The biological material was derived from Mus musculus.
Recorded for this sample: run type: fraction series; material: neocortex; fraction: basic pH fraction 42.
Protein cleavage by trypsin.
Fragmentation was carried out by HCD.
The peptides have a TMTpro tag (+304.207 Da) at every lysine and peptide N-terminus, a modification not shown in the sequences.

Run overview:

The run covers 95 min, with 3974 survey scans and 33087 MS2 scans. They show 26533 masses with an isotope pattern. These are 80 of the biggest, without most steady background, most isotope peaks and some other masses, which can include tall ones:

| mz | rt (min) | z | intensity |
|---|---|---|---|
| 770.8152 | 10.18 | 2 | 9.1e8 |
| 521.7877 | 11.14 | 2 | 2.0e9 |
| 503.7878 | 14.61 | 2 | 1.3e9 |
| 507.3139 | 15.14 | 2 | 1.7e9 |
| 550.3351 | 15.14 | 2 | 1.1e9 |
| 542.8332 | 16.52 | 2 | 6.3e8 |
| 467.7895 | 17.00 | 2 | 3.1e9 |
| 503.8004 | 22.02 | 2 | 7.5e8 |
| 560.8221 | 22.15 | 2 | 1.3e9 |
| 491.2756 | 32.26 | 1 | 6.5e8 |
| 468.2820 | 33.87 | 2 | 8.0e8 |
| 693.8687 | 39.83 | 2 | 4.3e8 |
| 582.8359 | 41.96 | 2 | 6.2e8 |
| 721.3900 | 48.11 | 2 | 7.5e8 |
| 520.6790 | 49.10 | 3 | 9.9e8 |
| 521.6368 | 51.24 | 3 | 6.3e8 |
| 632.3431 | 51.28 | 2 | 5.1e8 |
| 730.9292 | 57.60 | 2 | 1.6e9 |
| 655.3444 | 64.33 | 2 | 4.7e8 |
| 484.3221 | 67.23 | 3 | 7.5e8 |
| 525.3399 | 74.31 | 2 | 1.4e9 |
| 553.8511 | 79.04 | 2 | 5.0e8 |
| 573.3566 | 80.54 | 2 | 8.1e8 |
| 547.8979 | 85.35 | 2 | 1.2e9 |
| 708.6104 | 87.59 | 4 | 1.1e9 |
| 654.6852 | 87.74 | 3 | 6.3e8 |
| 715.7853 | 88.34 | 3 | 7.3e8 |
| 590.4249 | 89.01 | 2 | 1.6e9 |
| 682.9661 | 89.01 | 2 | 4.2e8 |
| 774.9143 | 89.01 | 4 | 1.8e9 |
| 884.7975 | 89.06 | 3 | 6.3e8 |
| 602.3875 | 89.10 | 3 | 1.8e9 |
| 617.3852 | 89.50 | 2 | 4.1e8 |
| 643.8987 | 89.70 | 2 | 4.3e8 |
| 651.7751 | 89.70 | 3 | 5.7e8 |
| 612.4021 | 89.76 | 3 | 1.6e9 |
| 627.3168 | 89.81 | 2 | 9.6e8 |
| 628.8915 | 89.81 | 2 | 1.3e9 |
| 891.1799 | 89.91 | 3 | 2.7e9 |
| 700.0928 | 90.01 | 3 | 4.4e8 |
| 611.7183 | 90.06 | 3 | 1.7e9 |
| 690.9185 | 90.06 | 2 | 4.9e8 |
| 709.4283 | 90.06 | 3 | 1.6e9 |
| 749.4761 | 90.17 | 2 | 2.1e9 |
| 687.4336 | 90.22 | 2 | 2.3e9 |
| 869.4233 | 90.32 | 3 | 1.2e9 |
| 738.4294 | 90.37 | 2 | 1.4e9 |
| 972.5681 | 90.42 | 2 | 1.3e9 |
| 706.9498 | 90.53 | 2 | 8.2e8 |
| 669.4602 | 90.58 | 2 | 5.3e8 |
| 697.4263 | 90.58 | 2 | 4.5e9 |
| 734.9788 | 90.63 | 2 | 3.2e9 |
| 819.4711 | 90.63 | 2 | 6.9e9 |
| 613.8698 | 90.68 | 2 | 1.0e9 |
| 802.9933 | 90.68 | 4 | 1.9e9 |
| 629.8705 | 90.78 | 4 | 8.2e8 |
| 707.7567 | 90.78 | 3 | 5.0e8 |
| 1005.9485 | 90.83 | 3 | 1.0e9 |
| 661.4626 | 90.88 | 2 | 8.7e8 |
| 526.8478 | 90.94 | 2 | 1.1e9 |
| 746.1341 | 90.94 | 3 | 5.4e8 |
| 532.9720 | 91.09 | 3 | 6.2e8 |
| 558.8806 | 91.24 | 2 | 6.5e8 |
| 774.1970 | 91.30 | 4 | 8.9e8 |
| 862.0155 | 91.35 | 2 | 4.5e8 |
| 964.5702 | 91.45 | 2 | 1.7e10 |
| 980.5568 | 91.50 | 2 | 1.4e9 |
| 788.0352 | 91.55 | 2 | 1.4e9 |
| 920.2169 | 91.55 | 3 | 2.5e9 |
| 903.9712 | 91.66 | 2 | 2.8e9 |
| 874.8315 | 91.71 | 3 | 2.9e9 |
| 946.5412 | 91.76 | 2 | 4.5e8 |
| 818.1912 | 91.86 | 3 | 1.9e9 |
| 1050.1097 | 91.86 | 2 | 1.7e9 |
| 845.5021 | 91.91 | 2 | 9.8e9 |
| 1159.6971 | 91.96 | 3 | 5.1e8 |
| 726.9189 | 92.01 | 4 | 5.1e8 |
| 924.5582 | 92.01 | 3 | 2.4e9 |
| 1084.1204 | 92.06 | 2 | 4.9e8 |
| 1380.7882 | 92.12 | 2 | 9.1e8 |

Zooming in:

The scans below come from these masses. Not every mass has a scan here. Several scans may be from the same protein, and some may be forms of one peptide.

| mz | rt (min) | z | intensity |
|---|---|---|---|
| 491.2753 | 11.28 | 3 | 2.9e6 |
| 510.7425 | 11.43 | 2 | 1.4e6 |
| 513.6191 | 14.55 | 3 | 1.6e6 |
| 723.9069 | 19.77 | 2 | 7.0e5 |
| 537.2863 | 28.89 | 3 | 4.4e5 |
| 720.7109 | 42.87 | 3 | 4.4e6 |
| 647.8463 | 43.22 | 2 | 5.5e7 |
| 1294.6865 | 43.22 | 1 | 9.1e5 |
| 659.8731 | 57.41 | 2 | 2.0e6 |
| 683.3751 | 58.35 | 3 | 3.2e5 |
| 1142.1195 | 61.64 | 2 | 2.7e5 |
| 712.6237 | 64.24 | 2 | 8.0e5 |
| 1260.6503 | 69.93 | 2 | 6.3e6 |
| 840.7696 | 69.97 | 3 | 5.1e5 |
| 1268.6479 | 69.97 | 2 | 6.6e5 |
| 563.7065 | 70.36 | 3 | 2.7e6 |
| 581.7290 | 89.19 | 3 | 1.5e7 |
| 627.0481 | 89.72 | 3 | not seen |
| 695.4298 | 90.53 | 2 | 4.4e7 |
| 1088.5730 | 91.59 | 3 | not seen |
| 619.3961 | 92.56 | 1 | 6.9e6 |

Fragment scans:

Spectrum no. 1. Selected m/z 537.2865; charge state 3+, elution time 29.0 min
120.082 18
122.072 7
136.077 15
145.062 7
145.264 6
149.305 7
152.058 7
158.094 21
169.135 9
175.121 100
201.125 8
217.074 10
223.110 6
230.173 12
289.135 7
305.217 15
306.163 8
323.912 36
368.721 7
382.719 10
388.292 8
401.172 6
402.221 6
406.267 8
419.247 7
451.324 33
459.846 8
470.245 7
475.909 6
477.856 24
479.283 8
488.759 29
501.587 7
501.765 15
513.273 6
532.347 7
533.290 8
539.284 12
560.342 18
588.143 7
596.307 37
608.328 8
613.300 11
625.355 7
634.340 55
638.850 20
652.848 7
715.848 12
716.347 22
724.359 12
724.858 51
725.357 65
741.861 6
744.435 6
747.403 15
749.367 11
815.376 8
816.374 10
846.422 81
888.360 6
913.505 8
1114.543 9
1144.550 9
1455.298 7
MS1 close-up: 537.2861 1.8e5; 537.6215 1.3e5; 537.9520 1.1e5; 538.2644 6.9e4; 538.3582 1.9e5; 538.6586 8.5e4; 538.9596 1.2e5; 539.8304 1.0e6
Proposed peptide: SSERPDTNLMR
Est. probability: 0.99
Annotated peaks:
120.082 18 ?
122.072 7 ?
136.077 15 ?
145.062 7 ?
145.264 6 ?
149.305 7 ?
152.058 7 ?
158.094 21 y1-NH3
169.135 9 ?
175.121 100 y1
201.125 8 ?
217.074 10 ?
223.110 6 ?
230.173 12 ?
289.135 7 y2-NH3
305.217 15 tag ion
306.163 8 y2
323.912 36 ?
368.721 7 ?
382.719 10 b4^2
388.292 8 ?
401.172 6 ?
402.221 6 y3-NH3
406.267 8 ?
419.247 7 y3
451.324 33 ?
459.846 8 ?
470.245 7 ?
475.909 6 ?
477.856 24 ?
479.283 8 b2
488.759 29 b6^2
501.587 7 ?
501.765 15 y8^2
513.273 6 ?
532.347 7 ?
533.290 8 y4
539.284 12 b7^2
560.342 18 ?
588.143 7 ?
596.307 37 b8^2
608.328 8 b3
613.300 11 ?
625.355 7 ?
634.340 55 y5
638.850 20 ?
652.848 7 b9^2
715.848 12 ?
716.347 22 ?
724.359 12 ?
724.858 51 ?
725.357 65 ?
741.861 6 ?
744.435 6 ?
747.403 15 b4-NH3
749.367 11 y6
815.376 8 ?
816.374 10 ?
846.422 81 y7
888.360 6 ?
913.505 8 ?
1114.543 9 y9-NH3
1144.550 9 ?
1455.298 7 ?

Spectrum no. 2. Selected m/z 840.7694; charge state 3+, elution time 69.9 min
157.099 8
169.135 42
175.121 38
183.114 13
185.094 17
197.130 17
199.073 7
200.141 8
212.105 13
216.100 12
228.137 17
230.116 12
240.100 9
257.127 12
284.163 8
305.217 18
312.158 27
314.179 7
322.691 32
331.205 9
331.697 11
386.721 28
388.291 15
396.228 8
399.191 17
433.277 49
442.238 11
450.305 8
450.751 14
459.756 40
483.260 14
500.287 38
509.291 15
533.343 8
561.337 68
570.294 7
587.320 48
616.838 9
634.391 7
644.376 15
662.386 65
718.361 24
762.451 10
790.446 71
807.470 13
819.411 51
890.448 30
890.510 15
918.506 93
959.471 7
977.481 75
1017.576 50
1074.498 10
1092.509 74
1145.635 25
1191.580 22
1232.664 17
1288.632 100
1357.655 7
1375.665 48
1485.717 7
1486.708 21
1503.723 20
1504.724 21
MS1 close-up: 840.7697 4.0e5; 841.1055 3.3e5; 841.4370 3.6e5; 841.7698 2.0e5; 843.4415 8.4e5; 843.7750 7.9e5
Proposed peptide: QQTQQVQSPVDSATMSPVER
Est. probability: 0.99
Annotated peaks:
157.099 8 internal SP-CO
169.135 42 internal PV-CO
175.121 38 y1
183.114 13 ?
185.094 17 internal SP
197.130 17 internal PV
199.073 7 ?
200.141 8 internal QV-CO
212.105 13 internal QT-H2O
216.100 12 internal QS
228.137 17 internal QV
230.116 12 internal QT
240.100 9 ?
257.127 12 internal QQ
284.163 8 internal SPV
305.217 18 tag ion
312.158 27 internal PVD
314.179 7 ?
322.691 32 ?
331.205 9 ?
331.697 11 ?
386.721 28 ?
388.291 15 ?
396.228 8 ?
399.191 17 internal SPVD
433.277 49 b1
442.238 11 ?
450.305 8 ?
450.751 14 ?
459.756 40 ?
483.260 14 y4-NH3
500.287 38 y4
509.291 15 ?
533.343 8 a2
561.337 68 b2
570.294 7 y5-NH3
587.320 48 y5
616.838 9 ?
634.391 7 a3
644.376 15 b3-H2O
662.386 65 b3
718.361 24 y6
762.451 10 a4
790.446 71 b4
807.470 13 ?
819.411 51 y7
890.448 30 y8
890.510 15 a5
918.506 93 b5
959.471 7 y9-H2O
977.481 75 y9
1017.576 50 b6
1074.498 10 y10-H2O
1092.509 74 y10
1145.635 25 b7
1191.580 22 y11
1232.664 17 b8
1288.632 100 y12
1357.655 7 y13-H2O
1375.665 48 y13
1485.717 7 y14-H2O
1486.708 21 y14-NH3
1503.723 20 y14
1504.724 21 y14 13C

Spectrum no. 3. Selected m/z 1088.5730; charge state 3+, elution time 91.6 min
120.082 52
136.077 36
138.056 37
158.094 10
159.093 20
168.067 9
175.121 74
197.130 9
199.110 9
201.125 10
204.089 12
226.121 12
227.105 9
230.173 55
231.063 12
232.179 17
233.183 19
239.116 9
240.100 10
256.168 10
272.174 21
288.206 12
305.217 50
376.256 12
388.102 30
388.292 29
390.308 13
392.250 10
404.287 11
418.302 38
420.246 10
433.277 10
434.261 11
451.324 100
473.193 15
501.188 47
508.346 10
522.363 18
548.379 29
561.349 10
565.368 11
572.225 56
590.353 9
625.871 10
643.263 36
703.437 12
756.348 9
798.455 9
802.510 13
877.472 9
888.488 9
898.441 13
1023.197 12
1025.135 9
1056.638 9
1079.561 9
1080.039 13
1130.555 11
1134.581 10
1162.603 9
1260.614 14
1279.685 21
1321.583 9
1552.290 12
Proposed peptide: AVDLVWEEEPAPEEDEPLLLQRPER
Est. probability: 0.90
Annotated peaks:
120.082 52 ?
136.077 36 ?
138.056 37 ?
158.094 10 y1-NH3
159.093 20 imm(W)
168.067 9 ?
175.121 74 y1
197.130 9 ?
199.110 9 ?
201.125 10 ?
204.089 12 ?
226.121 12 ?
227.105 9 ?
230.173 55 ?
231.063 12 ?
232.179 17 ?
233.183 19 ?
239.116 9 ?
240.100 10 ?
256.168 10 ?
272.174 21 ?
288.206 12 ?
305.217 50 tag ion
376.256 12 b1
388.102 30 ?
388.292 29 ?
390.308 13 ?
392.250 10 ?
404.287 11 ?
418.302 38 ?
420.246 10 ?
433.277 10 ?
434.261 11 ?
451.324 100 ?
473.193 15 ?
501.188 47 ?
508.346 10 ?
522.363 18 ?
548.379 29 ?
561.349 10 y9^2
565.368 11 ?
572.225 56 ?
590.353 9 b3
625.871 10 y10^2
643.263 36 ?
703.437 12 b4
756.348 9 ?
798.455 9 ?
802.510 13 b5
877.472 9 ?
888.488 9 ?
898.441 13 ?
1023.197 12 ?
1025.135 9 ?
1056.638 9 ?
1079.561 9 ?
1080.039 13 ?
1130.555 11 ?
1134.581 10 ?
1162.603 9 ?
1260.614 14 ?
1279.685 21 ?
1321.583 9 ?
1552.290 12 ?

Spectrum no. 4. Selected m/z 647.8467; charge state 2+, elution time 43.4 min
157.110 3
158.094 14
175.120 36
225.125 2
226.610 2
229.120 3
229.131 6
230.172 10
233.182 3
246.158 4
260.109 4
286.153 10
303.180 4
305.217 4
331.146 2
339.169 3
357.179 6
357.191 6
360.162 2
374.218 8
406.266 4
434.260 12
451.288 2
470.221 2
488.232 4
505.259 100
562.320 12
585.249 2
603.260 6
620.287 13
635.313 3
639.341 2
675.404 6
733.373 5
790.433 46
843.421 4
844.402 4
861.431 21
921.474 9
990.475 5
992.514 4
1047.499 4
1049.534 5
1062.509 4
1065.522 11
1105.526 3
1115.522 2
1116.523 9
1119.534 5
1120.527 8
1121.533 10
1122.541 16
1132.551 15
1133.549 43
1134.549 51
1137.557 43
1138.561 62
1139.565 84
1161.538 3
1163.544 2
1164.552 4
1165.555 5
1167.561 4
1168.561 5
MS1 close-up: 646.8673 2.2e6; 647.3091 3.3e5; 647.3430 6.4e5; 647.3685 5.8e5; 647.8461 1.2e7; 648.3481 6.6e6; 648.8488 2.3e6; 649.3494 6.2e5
Proposed peptide: EQLDMAGAR
Est. probability: 0.99
Annotated peaks:
157.110 3 y1-H2O
158.094 14 y1-NH3
175.120 36 y1
225.125 2 ?
226.610 2 ?
229.120 3 internal LD
229.131 6 y2-NH3
230.172 10 ?
233.182 3 ?
246.158 4 y2
260.109 4 internal MAG
286.153 10 y3-NH3
303.180 4 y3
305.217 4 tag ion
331.146 2 internal MAGA
339.169 3 ?
357.179 6 internal QLD
357.191 6 y4-NH3
360.162 2 internal LDM
374.218 8 y4
406.266 4 a1
434.260 12 b1
451.288 2 ?
470.221 2 ?
488.232 4 y5-NH3
505.259 100 y5
562.320 12 b2
585.249 2 ?
603.260 6 y6-NH3
620.287 13 y6
635.313 3 ?
639.341 2 ?
675.404 6 b3
733.373 5 y7
790.433 46 b4
843.421 4 y8-H2O
844.402 4 y8-NH3
861.431 21 y8
921.474 9 b5
990.475 5 ?
992.514 4 b6
1047.499 4 ?
1049.534 5 b7
1062.509 4 ?
1065.522 11 ?
1105.526 3 ?
1115.522 2 ?
1116.523 9 ?
1119.534 5 ?
1120.527 8 ?
1121.533 10 ?
1122.541 16 ?
1132.551 15 ?
1133.549 43 ?
1134.549 51 ?
1137.557 43 ?
1138.561 62 ?
1139.565 84 ?
1161.538 3 ?
1163.544 2 ?
1164.552 4 ?
1165.555 5 ?
1167.561 4 ?
1168.561 5 ?

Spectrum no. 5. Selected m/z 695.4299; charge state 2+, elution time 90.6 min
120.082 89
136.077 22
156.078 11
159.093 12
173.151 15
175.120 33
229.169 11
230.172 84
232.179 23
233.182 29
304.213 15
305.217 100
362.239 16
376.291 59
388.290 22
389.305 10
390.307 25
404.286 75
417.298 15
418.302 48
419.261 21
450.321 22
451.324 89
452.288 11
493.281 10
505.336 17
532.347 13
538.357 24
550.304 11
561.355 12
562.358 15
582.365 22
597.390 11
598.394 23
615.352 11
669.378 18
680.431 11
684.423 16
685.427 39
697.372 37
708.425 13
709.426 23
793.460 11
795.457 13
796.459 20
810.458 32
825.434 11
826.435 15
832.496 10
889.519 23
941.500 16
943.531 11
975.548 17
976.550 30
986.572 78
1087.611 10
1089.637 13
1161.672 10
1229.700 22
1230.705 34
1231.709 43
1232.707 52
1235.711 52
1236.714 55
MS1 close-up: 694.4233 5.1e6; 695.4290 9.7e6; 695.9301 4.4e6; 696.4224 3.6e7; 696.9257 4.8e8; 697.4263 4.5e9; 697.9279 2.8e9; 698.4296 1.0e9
Proposed peptide: VPGFFSK
Est. probability: 0.99
Annotated peaks:
120.082 89 imm(F)
136.077 22 ?
156.078 11 ?
159.093 12 ?
173.151 15 ?
175.120 33 ?
229.169 11 ?
230.172 84 ?
232.179 23 ?
233.182 29 ?
304.213 15 ?
305.217 100 tag ion
362.239 16 ?
376.291 59 a1
388.290 22 ?
389.305 10 ?
390.307 25 ?
404.286 75 b1
417.298 15 ?
418.302 48 ?
419.261 21 ?
450.321 22 ?
451.324 89 y1
452.288 11 ?
493.281 10 ?
505.336 17 ?
532.347 13 ?
538.357 24 y2
550.304 11 ?
561.355 12 ?
562.358 15 ?
582.365 22 ?
597.390 11 ?
598.394 23 ?
615.352 11 ?
669.378 18 ?
680.431 11 ?
684.423 16 ?
685.427 39 y3
697.372 37 ?
708.425 13 ?
709.426 23 ?
793.460 11 ?
795.457 13 ?
796.459 20 ?
810.458 32 ?
825.434 11 ?
826.435 15 ?
832.496 10 y4
889.519 23 y5
941.500 16 ?
943.531 11 ?
975.548 17 ?
976.550 30 ?
986.572 78 y6
1087.611 10 ?
1089.637 13 ?
1161.672 10 ?
1229.700 22 ?
1230.705 34 ?
1231.709 43 ?
1232.707 52 ?
1235.711 52 ?
1236.714 55 ?

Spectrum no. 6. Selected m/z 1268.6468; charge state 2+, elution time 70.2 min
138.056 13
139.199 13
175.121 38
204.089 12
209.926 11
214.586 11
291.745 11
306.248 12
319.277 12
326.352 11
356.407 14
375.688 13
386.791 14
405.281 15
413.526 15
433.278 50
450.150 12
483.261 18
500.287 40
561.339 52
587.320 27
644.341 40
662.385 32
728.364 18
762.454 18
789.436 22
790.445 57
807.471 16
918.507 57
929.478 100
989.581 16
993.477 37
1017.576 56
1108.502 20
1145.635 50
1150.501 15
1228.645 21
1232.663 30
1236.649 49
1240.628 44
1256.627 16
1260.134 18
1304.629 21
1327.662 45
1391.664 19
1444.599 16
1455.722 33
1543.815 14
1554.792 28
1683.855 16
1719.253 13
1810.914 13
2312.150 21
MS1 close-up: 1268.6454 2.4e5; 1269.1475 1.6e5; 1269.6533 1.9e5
Relative to scan 2, the neutral mass is about 15.99 Da heavier. Shared peaks include scan 2's b4, b5, b6, b7, b8, y1, y4 and y5. Shifted by that mass: that scan's y9 to 993.477, y10 to 1108.502, y12 to 1304.629, y13 to 1391.664.
Proposed peptide: QQTQQVQSPVDSATM[Oxidation]SPVER
Est. probability: 0.99
Annotated peaks:
138.056 13 ?
139.199 13 ?
175.121 38 y1
204.089 12 ?
209.926 11 ?
214.586 11 ?
291.745 11 ?
306.248 12 ?
319.277 12 ?
326.352 11 ?
356.407 14 ?
375.688 13 ?
386.791 14 ?
405.281 15 a1
413.526 15 ?
433.278 50 b1
450.150 12 ?
483.261 18 y4-NH3
500.287 40 y4
561.339 52 b2
587.320 27 y5
644.341 40 ?
662.385 32 b3
728.364 18 ?
762.454 18 a4
789.436 22 ?
790.445 57 b4
807.471 16 ?
918.507 57 b5
929.478 100 y9-CH4SO
989.581 16 a6
993.477 37 y9
1017.576 56 b6
1108.502 20 y10
1145.635 50 b7
1150.501 15 ?
1228.645 21 ?
1232.663 30 b8
1236.649 49 precursor-CH4SO^2
1240.628 44 y12-CH4SO
1256.627 16 ?
1260.134 18 precursor-NH3^2
1304.629 21 y12
1327.662 45 y13-CH4SO
1391.664 19 y13
1444.599 16 ?
1455.722 33 y14-CH4SO
1543.815 14 b11
1554.792 28 y15-CH4SO
1683.855 16 ?
1719.253 13 ?
1810.914 13 y17-CH4SO
2312.150 21 ?

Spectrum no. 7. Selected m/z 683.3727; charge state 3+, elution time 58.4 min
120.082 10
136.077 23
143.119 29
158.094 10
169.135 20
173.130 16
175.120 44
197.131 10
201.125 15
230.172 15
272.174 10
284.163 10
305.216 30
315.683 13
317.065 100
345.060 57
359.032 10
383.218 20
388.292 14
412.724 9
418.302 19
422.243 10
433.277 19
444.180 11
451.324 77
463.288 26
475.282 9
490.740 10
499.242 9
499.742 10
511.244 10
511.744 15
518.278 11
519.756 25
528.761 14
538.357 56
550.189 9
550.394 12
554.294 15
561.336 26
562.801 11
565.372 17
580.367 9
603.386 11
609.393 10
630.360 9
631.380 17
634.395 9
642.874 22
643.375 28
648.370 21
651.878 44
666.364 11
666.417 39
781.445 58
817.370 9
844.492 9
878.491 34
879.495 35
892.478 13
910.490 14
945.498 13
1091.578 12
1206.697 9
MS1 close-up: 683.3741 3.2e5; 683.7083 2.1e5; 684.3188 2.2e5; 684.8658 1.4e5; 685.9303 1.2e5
Proposed peptide: QQSPVNPDPVALDAHR
Est. probability: 0.99
Annotated peaks:
120.082 10 ?
136.077 23 ?
143.119 29 ?
158.094 10 y1-NH3
169.135 20 ?
173.130 16 ?
175.120 44 y1
197.131 10 ?
201.125 15 ?
230.172 15 ?
272.174 10 ?
284.163 10 ?
305.216 30 tag ion
315.683 13 ?
317.065 100 ?
345.060 57 ?
359.032 10 ?
383.218 20 y3
388.292 14 ?
412.724 9 ?
418.302 19 ?
422.243 10 ?
433.277 19 b1
444.180 11 ?
451.324 77 ?
463.288 26 ?
475.282 9 ?
490.740 10 ?
499.242 9 ?
499.742 10 ?
511.244 10 ?
511.744 15 ?
518.278 11 ?
519.756 25 ?
528.761 14 ?
538.357 56 ?
550.189 9 ?
550.394 12 ?
554.294 15 ?
561.336 26 b2
562.801 11 ?
565.372 17 ?
580.367 9 ?
603.386 11 ?
609.393 10 ?
630.360 9 b3-H2O
631.380 17 ?
634.395 9 ?
642.874 22 ?
643.375 28 ?
648.370 21 b3
651.878 44 ?
666.364 11 ?
666.417 39 ?
781.445 58 y7
817.370 9 ?
844.492 9 b5
878.491 34 y8
879.495 35 y8 13C
892.478 13 ?
910.490 14 ?
945.498 13 ?
1091.578 12 ?
1206.697 9 ?

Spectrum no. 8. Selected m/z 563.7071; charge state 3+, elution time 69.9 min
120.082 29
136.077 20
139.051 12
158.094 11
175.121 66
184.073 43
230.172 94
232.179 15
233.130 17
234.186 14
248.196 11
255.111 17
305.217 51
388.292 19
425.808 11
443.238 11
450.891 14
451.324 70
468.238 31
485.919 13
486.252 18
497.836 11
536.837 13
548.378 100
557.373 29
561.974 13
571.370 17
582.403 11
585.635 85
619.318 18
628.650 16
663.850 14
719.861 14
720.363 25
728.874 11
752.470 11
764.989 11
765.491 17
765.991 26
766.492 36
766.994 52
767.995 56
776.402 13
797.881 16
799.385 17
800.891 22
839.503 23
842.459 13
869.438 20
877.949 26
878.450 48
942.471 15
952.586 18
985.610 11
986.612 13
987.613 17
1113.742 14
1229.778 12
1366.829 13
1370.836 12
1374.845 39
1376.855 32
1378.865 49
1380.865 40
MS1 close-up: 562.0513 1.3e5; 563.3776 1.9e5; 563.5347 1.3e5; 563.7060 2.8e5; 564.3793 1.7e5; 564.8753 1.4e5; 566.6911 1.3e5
Proposed peptide: KIFSGPK
Est. probability: 0.70
Also possible: KLFSGPK 0.20
The sequence fits with Ile and with Leu.
Annotated peaks for the leading candidate:
120.082 29 imm(F)
136.077 20 ?
139.051 12 ?
158.094 11 ?
175.121 66 ?
184.073 43 ?
230.172 94 ?
232.179 15 ?
233.130 17 ?
234.186 14 ?
248.196 11 ?
255.111 17 ?
305.217 51 tag ion
388.292 19 ?
425.808 11 b2^2
443.238 11 ?
450.891 14 ?
451.324 70 y1
468.238 31 ?
485.919 13 ?
486.252 18 ?
497.836 11 ?
536.837 13 ?
548.378 100 y2
557.373 29 ?
561.974 13 ?
571.370 17 b5^2
582.403 11 ?
585.635 85 ?
619.318 18 ?
628.650 16 ?
663.850 14 ?
719.861 14 ?
720.363 25 ?
728.874 11 ?
752.470 11 ?
764.989 11 ?
765.491 17 ?
765.991 26 ?
766.492 36 ?
766.994 52 ?
767.995 56 ?
776.402 13 ?
797.881 16 ?
799.385 17 ?
800.891 22 ?
839.503 23 y5
842.459 13 ?
869.438 20 ?
877.949 26 ?
878.450 48 ?
942.471 15 ?
952.586 18 y6
985.610 11 ?
986.612 13 ?
987.613 17 ?
1113.742 14 ?
1229.778 12 ?
1366.829 13 ?
1370.836 12 ?
1374.845 39 ?
1376.855 32 ?
1378.865 49 ?
1380.865 40 ?

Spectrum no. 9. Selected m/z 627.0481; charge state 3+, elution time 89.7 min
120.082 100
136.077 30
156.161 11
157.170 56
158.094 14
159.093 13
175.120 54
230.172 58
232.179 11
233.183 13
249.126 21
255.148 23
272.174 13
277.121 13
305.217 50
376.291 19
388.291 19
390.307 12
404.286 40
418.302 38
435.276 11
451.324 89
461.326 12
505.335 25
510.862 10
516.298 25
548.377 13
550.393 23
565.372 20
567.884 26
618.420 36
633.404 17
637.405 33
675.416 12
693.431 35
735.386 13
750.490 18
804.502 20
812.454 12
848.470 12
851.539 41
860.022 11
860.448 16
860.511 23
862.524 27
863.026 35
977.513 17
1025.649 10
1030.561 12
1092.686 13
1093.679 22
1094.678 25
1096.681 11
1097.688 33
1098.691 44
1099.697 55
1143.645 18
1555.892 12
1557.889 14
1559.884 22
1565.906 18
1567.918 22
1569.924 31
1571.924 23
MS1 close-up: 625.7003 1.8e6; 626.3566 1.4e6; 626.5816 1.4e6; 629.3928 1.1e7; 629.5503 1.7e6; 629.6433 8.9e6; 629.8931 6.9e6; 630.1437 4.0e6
Proposed peptide: LFQHPSMAIVK
Est. probability: 0.99
Annotated peaks:
120.082 100 imm(F)
136.077 30 ?
156.161 11 ?
157.170 56 ?
158.094 14 ?
159.093 13 ?
175.120 54 ?
230.172 58 ?
232.179 11 ?
233.183 13 ?
249.126 21 ?
255.148 23 ?
272.174 13 ?
277.121 13 ?
305.217 50 tag ion
376.291 19 ?
388.291 19 ?
390.307 12 a1
404.286 40 ?
418.302 38 b1
435.276 11 ?
451.324 89 y1
461.326 12 ?
505.335 25 ?
510.862 10 ?
516.298 25 ?
548.377 13 ?
550.393 23 y2
565.372 20 b2
567.884 26 ?
618.420 36 ?
633.404 17 ?
637.405 33 ?
675.416 12 b3-H2O
693.431 35 b3
735.386 13 ?
750.490 18 ?
804.502 20 ?
812.454 12 ?
848.470 12 ?
851.539 41 ?
860.022 11 ?
860.448 16 ?
860.511 23 ?
862.524 27 ?
863.026 35 ?
977.513 17 ?
1025.649 10 ?
1030.561 12 ?
1092.686 13 ?
1093.679 22 ?
1094.678 25 ?
1096.681 11 ?
1097.688 33 ?
1098.691 44 ?
1099.697 55 ?
1143.645 18 ?
1555.892 12 ?
1557.889 14 ?
1559.884 22 ?
1565.906 18 ?
1567.918 22 ?
1569.924 31 ?
1571.924 23 ?

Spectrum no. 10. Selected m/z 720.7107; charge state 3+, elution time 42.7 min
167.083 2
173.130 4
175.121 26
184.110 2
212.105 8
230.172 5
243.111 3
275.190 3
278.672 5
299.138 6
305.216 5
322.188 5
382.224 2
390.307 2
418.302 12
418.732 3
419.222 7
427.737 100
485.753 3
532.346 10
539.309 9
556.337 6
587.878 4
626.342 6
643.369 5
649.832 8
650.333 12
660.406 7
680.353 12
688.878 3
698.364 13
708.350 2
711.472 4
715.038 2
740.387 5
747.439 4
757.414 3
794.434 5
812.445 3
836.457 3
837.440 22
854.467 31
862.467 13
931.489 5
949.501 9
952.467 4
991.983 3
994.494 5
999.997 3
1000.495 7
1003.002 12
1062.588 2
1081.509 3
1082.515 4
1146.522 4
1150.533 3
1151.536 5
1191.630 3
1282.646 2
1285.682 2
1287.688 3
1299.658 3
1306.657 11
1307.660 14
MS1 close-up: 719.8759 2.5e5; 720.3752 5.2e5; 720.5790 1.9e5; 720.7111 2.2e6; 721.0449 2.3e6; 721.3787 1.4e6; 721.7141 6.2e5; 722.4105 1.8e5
Proposed peptide: LNQSDSIEDPNSPAGRR
Est. probability: 0.99
Annotated peaks:
167.083 2 ?
173.130 4 ?
175.121 26 y1
184.110 2 internal PN-CO
212.105 8 internal PN
230.172 5 ?
243.111 3 internal NQ
275.190 3 ?
278.672 5 y5^2
299.138 6 internal PNS
305.216 5 tag ion
322.188 5 y6^2
382.224 2 internal PAGR
390.307 2 a1
418.302 12 b1
418.732 3 y8-H2O^2
419.222 7 y8-NH3^2
427.737 100 y8^2
485.753 3 ?
532.346 10 b2
539.309 9 y5-NH3
556.337 6 y5
587.878 4 ?
626.342 6 y6-NH3
643.369 5 y6
649.832 8 y12^2
650.333 12 y12^2 13C
660.406 7 b3
680.353 12 ?
688.878 3 ?
698.364 13 ?
708.350 2 ?
711.472 4 ?
715.038 2 precursor-NH3^3
740.387 5 y7-NH3
747.439 4 b4
757.414 3 y7
794.434 5 ?
812.445 3 ?
836.457 3 y8-H2O
837.440 22 y8-NH3
854.467 31 y8
862.467 13 b5
931.489 5 b6-H2O
949.501 9 b6
952.467 4 y9-NH3
991.983 3 ?
994.494 5 ?
999.997 3 ?
1000.495 7 ?
1003.002 12 ?
1062.588 2 b7
1081.509 3 y10-NH3
1082.515 4 ?
1146.522 4 ?
1150.533 3 ?
1151.536 5 ?
1191.630 3 b8
1282.646 2 ?
1285.682 2 ?
1287.688 3 ?
1299.658 3 ?
1306.657 11 b9
1307.660 14 b9 13C

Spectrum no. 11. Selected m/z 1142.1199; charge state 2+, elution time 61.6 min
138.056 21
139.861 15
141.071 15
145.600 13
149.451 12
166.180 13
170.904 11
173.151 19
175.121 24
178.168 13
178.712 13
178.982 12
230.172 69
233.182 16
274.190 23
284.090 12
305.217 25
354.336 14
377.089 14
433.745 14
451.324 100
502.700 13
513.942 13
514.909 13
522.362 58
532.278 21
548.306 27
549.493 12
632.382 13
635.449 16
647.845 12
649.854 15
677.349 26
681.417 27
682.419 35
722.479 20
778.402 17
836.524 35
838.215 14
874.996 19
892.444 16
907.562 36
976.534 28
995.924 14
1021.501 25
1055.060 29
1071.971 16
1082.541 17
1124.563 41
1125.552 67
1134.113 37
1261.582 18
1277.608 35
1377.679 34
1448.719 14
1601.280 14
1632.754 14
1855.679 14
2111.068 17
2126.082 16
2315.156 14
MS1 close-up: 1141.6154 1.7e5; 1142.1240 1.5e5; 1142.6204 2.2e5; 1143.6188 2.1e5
Proposed peptide: NEETNQQEVANSLAK
Est. probability: 0.99
Annotated peaks:
138.056 21 ?
139.861 15 ?
141.071 15 ?
145.600 13 ?
149.451 12 ?
166.180 13 ?
170.904 11 ?
173.151 19 ?
175.121 24 ?
178.168 13 ?
178.712 13 ?
178.982 12 ?
230.172 69 ?
233.182 16 ?
274.190 23 ?
284.090 12 ?
305.217 25 tag ion
354.336 14 ?
377.089 14 ?
433.745 14 ?
451.324 100 y1
502.700 13 ?
513.942 13 ?
514.909 13 ?
522.362 58 y2
532.278 21 ?
548.306 27 b2
549.493 12 ?
632.382 13 ?
635.449 16 y3
647.845 12 ?
649.854 15 ?
677.349 26 b3
681.417 27 ?
682.419 35 ?
722.479 20 y4
778.402 17 b4
836.524 35 y5
838.215 14 ?
874.996 19 ?
892.444 16 b5
907.562 36 y6
976.534 28 ?
995.924 14 ?
1021.501 25 ?
1055.060 29 ?
1071.971 16 ?
1082.541 17 ?
1124.563 41 ?
1125.552 67 ?
1134.113 37 ?
1261.582 18 ?
1277.608 35 b8
1377.679 34 ?
1448.719 14 ?
1601.280 14 ?
1632.754 14 ?
1855.679 14 ?
2111.068 17 ?
2126.082 16 ?
2315.156 14 ?

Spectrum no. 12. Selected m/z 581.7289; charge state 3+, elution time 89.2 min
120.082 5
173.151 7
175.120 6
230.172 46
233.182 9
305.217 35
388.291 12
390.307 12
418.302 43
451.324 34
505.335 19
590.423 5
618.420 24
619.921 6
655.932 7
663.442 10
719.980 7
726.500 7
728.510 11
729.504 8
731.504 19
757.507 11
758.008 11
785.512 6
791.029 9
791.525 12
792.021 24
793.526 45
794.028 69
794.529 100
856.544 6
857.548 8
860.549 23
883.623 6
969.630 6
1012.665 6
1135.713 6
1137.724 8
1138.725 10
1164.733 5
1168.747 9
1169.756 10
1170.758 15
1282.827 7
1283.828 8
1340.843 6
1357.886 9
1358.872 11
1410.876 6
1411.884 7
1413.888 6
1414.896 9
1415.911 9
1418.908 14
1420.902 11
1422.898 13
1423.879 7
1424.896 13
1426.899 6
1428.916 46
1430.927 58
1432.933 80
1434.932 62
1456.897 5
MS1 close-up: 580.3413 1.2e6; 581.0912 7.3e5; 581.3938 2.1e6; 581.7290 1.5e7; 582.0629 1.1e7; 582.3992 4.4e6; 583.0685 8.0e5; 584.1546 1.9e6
Proposed peptide: LSLLEKK
Est. probability: 0.99
Annotated peaks:
120.082 5 ?
173.151 7 ?
175.120 6 ?
230.172 46 ?
233.182 9 ?
305.217 35 tag ion
388.291 12 ?
390.307 12 a1
418.302 43 b1
451.324 34 y1
505.335 19 b2
590.423 5 a3
618.420 24 b3
619.921 6 y5^2
655.932 7 ?
663.442 10 y6^2
719.980 7 ?
726.500 7 ?
728.510 11 ?
729.504 8 ?
731.504 19 b4
757.507 11 ?
758.008 11 ?
785.512 6 ?
791.029 9 ?
791.525 12 ?
792.021 24 ?
793.526 45 ?
794.028 69 ?
794.529 100 ?
856.544 6 ?
857.548 8 ?
860.549 23 b5
883.623 6 y2
969.630 6 ?
1012.665 6 y3
1135.713 6 ?
1137.724 8 ?
1138.725 10 ?
1164.733 5 ?
1168.747 9 ?
1169.756 10 ?
1170.758 15 ?
1282.827 7 ?
1283.828 8 ?
1340.843 6 ?
1357.886 9 ?
1358.872 11 ?
1410.876 6 ?
1411.884 7 ?
1413.888 6 ?
1414.896 9 ?
1415.911 9 ?
1418.908 14 ?
1420.902 11 ?
1422.898 13 ?
1423.879 7 ?
1424.896 13 ?
1426.899 6 ?
1428.916 46 ?
1430.927 58 ?
1432.933 80 ?
1434.932 62 ?
1456.897 5 ?

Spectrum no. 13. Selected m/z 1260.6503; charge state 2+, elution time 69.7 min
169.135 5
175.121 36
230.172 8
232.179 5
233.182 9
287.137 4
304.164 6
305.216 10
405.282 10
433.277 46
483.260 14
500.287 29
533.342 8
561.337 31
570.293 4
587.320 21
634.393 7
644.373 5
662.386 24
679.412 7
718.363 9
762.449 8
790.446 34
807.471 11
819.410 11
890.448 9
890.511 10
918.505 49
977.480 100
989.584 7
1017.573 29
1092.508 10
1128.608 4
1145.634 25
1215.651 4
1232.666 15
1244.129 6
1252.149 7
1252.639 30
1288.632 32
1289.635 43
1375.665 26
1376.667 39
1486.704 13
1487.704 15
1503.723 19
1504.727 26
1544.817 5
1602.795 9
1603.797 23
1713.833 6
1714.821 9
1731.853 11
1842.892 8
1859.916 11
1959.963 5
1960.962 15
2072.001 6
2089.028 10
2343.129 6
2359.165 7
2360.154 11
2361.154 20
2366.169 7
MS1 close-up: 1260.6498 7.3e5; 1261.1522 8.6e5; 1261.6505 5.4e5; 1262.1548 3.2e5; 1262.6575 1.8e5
Same neutral mass as scan 2, at another charge and at about the same time. Recurring here: that scan's y6, y7, y8, y9, y10, y12, y13 and y14.
Proposed peptide: QQTQQVQSPVDSATMSPVER
Est. probability: 0.99
Annotated peaks:
169.135 5 ?
175.121 36 y1
230.172 8 ?
232.179 5 ?
233.182 9 ?
287.137 4 y2-NH3
304.164 6 y2
305.216 10 tag ion
405.282 10 a1
433.277 46 b1
483.260 14 y4-NH3
500.287 29 y4
533.342 8 a2
561.337 31 b2
570.293 4 y5-NH3
587.320 21 y5
634.393 7 a3
644.373 5 b3-H2O
662.386 24 b3
679.412 7 ?
718.363 9 y6
762.449 8 a4
790.446 34 b4
807.471 11 ?
819.410 11 y7
890.448 9 y8
890.511 10 a5
918.505 49 b5
977.480 100 y9
989.584 7 a6
1017.573 29 b6
1092.508 10 y10
1128.608 4 b7-NH3
1145.634 25 b7
1215.651 4 ?
1232.666 15 b8
1244.129 6 ?
1252.149 7 ?
1252.639 30 ?
1288.632 32 y12
1289.635 43 y12 13C
1375.665 26 y13
1376.667 39 y13 13C
1486.704 13 y14-NH3
1487.704 15 y14-NH3 13C
1503.723 19 y14
1504.727 26 y14 13C
1544.817 5 ?
1602.795 9 y15
1603.797 23 ?
1713.833 6 y16-NH3
1714.821 9 ?
1731.853 11 ?
1842.892 8 ?
1859.916 11 ?
1959.963 5 y18
1960.962 15 ?
2072.001 6 ?
2089.028 10 ?
2343.129 6 ?
2359.165 7 ?
2360.154 11 ?
2361.154 20 ?
2366.169 7 ?

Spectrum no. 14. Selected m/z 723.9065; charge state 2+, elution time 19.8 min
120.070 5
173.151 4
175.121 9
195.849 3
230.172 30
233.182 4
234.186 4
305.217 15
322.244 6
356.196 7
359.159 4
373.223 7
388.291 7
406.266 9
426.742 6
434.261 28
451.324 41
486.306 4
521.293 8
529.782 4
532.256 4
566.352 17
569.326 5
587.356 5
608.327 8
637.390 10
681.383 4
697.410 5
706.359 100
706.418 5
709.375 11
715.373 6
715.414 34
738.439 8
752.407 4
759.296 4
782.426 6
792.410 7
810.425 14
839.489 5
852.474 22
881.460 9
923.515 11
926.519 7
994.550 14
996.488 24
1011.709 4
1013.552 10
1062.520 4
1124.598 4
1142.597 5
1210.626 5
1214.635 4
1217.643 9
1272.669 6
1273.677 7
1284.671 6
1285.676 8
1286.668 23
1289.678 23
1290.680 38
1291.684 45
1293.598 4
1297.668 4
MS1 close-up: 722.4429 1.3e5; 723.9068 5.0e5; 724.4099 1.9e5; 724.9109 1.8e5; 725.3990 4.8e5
Proposed peptide: ESSTTADK
Est. probability: 0.99
Annotated peaks:
120.070 5 ?
173.151 4 ?
175.121 9 ?
195.849 3 ?
230.172 30 ?
233.182 4 ?
234.186 4 ?
305.217 15 tag ion
322.244 6 ?
356.196 7 ?
359.159 4 ?
373.223 7 ?
388.291 7 ?
406.266 9 a1
426.742 6 ?
434.261 28 b1
451.324 41 y1
486.306 4 ?
521.293 8 b2
529.782 4 ?
532.256 4 ?
566.352 17 y2
569.326 5 ?
587.356 5 ?
608.327 8 b3
637.390 10 y3
681.383 4 a4
697.410 5 ?
706.359 100 ?
706.418 5 ?
709.375 11 b4
715.373 6 ?
715.414 34 ?
738.439 8 y4
752.407 4 ?
759.296 4 ?
782.426 6 a5
792.410 7 b5-H2O
810.425 14 b5
839.489 5 y5
852.474 22 ?
881.460 9 b6
923.515 11 ?
926.519 7 y6
994.550 14 ?
996.488 24 b7
1011.709 4 ?
1013.552 10 y7
1062.520 4 ?
1124.598 4 ?
1142.597 5 ?
1210.626 5 ?
1214.635 4 ?
1217.643 9 ?
1272.669 6 ?
1273.677 7 ?
1284.671 6 ?
1285.676 8 ?
1286.668 23 ?
1289.678 23 ?
1290.680 38 ?
1291.684 45 ?
1293.598 4 ?
1297.668 4 ?

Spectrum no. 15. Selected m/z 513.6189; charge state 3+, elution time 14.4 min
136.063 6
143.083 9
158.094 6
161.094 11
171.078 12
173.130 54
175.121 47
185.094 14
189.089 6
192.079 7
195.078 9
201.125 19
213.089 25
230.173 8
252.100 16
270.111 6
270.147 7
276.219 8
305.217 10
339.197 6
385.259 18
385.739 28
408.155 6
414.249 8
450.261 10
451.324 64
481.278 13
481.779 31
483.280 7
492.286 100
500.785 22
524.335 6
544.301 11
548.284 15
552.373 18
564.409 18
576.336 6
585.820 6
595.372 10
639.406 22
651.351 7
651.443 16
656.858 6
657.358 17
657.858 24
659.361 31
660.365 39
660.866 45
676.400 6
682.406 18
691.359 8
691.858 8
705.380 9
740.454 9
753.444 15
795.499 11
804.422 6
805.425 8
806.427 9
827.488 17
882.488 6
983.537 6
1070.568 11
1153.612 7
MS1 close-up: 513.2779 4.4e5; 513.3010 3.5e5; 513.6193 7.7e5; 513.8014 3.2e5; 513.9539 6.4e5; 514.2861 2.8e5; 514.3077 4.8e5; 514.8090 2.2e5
Proposed peptide: M[Oxidation]STEASARPLR
Est. probability: 0.99
Annotated peaks:
136.063 6 ?
143.083 9 ?
158.094 6 y1-NH3
161.094 11 ?
171.078 12 ?
173.130 54 ?
175.121 47 y1
185.094 14 ?
189.089 6 ?
192.079 7 ?
195.078 9 ?
201.125 19 ?
213.089 25 ?
230.173 8 ?
252.100 16 ?
270.111 6 ?
270.147 7 ?
276.219 8 ?
305.217 10 tag ion
339.197 6 ?
385.259 18 y3
385.739 28 y7^2
408.155 6 ?
414.249 8 ?
450.261 10 y8^2
451.324 64 ?
481.278 13 ?
481.779 31 ?
483.280 7 ?
492.286 100 precursor-CH4SO^3
500.785 22 y9^2
524.335 6 y4-NH3
544.301 11 y10^2
548.284 15 ?
552.373 18 ?
564.409 18 ?
576.336 6 b3-CH4SO
585.820 6 ?
595.372 10 y5-NH3
639.406 22 ?
651.351 7 ?
651.443 16 ?
656.858 6 ?
657.358 17 ?
657.858 24 ?
659.361 31 ?
660.365 39 ?
660.866 45 ?
676.400 6 ?
682.406 18 y6-NH3
691.359 8 ?
691.858 8 ?
705.380 9 b4-CH4SO
740.454 9 ?
753.444 15 y7-NH3
795.499 11 ?
804.422 6 ?
805.425 8 ?
806.427 9 ?
827.488 17 ?
882.488 6 y8-NH3
983.537 6 y9-NH3
1070.568 11 y10-NH3
1153.612 7 ?

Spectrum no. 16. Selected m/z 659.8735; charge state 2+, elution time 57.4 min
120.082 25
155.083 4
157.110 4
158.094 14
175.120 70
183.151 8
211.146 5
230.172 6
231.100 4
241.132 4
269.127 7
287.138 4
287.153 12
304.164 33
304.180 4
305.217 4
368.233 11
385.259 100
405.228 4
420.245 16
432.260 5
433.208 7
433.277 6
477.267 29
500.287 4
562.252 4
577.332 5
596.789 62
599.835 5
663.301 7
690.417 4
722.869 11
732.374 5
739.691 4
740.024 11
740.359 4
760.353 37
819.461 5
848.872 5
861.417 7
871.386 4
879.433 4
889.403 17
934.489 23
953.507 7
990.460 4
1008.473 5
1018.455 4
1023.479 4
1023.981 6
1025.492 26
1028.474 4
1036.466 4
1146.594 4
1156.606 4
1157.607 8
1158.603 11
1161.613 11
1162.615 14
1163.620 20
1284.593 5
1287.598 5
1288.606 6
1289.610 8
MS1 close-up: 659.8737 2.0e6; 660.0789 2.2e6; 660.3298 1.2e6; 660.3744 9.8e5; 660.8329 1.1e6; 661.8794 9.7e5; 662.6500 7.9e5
Proposed peptide: QSGLEDPLR
Est. probability: 0.99
Annotated peaks:
120.082 25 ?
155.083 4 ?
157.110 4 y1-H2O
158.094 14 y1-NH3
175.120 70 y1
183.151 8 ?
211.146 5 ?
230.172 6 ?
231.100 4 ?
241.132 4 ?
269.127 7 ?
287.138 4 ?
287.153 12 ?
304.164 33 ?
304.180 4 ?
305.217 4 tag ion
368.233 11 y3-NH3
385.259 100 y3
405.228 4 ?
420.245 16 ?
432.260 5 ?
433.208 7 ?
433.277 6 b1
477.267 29 ?
500.287 4 y4
562.252 4 ?
577.332 5 b3
596.789 62 ?
599.835 5 ?
663.301 7 ?
690.417 4 b4
722.869 11 ?
732.374 5 ?
739.691 4 ?
740.024 11 ?
740.359 4 ?
760.353 37 ?
819.461 5 b5
848.872 5 ?
861.417 7 ?
871.386 4 ?
879.433 4 ?
889.403 17 ?
934.489 23 b6
953.507 7 ?
990.460 4 ?
1008.473 5 ?
1018.455 4 ?
1023.479 4 ?
1023.981 6 ?
1025.492 26 ?
1028.474 4 ?
1036.466 4 ?
1146.594 4 ?
1156.606 4 ?
1157.607 8 ?
1158.603 11 ?
1161.613 11 ?
1162.615 14 ?
1163.620 20 ?
1284.593 5 ?
1287.598 5 ?
1288.606 6 ?
1289.610 8 ?

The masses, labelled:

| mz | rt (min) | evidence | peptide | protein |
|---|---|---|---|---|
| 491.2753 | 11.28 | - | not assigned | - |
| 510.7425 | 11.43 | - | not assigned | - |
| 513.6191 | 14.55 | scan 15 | M[Oxidation]STEASARPLR | Dctn1 |
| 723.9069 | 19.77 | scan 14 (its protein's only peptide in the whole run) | ESSTTADK | Mon2 (rests on one peptide) |
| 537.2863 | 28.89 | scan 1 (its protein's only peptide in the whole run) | SSERPDTNLMR | Rims2 (rests on one peptide) |
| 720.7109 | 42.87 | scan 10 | LNQSDSIEDPNSPAGRR | Hook3 |
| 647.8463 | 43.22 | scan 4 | EQLDMAGAR | Dctn1 |
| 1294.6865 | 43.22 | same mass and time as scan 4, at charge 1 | EQLDMAGAR | Dctn1 |
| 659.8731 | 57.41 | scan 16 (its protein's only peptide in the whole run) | QSGLEDPLR | Ercc8 (rests on one peptide) |
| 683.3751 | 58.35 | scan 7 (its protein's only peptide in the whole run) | QQSPVNPDPVALDAHR | Runx1t1 (rests on one peptide) |
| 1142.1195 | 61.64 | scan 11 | NEETNQQEVANSLAK | Dnajc13 |
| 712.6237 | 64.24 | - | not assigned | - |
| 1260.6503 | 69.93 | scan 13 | QQTQQVQSPVDSATMSPVER | Rasal2 |
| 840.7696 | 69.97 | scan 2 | QQTQQVQSPVDSATMSPVER | Rasal2 |
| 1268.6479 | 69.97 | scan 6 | QQTQQVQSPVDSATM[Oxidation]SPVER | Rasal2 |
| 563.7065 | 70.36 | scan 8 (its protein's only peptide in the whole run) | KIFSGPK (I or L uncertain) | Wapl (or a close relative) (rests on one peptide) |
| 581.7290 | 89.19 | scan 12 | LSLLEKK | Dctn1 |
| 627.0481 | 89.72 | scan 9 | LFQHPSMAIVK | Dnajc13 |
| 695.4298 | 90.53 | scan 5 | VPGFFSK | Rasal2 |
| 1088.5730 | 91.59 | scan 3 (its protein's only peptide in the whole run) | AVDLVWEEEPAPEEDEPLLLQRPER | Utp14a (rests on one peptide) |
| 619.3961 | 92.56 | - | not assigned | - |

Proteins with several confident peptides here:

- Scans 2, 5, 6 and 13: 2 peptides of RAS protein activator like 2 (Rasal2, E9PW37). These scans cover residues 186-192 and 1086-1105 of its 1286 residues.
- Scans 4, 12 and 15: 3 peptides of Dynactin subunit 1 (Dctn1, O08788). These scans cover residues 18-28, 487-495 and 973-979 of its 1281 residues.
- Scans 9 and 11: 2 peptides of DnaJ heat shock protein family (Hsp40) member C13 (Dnajc13, D4AFX7). These scans cover residues 569-579 and 1571-1585 of its 2248 residues.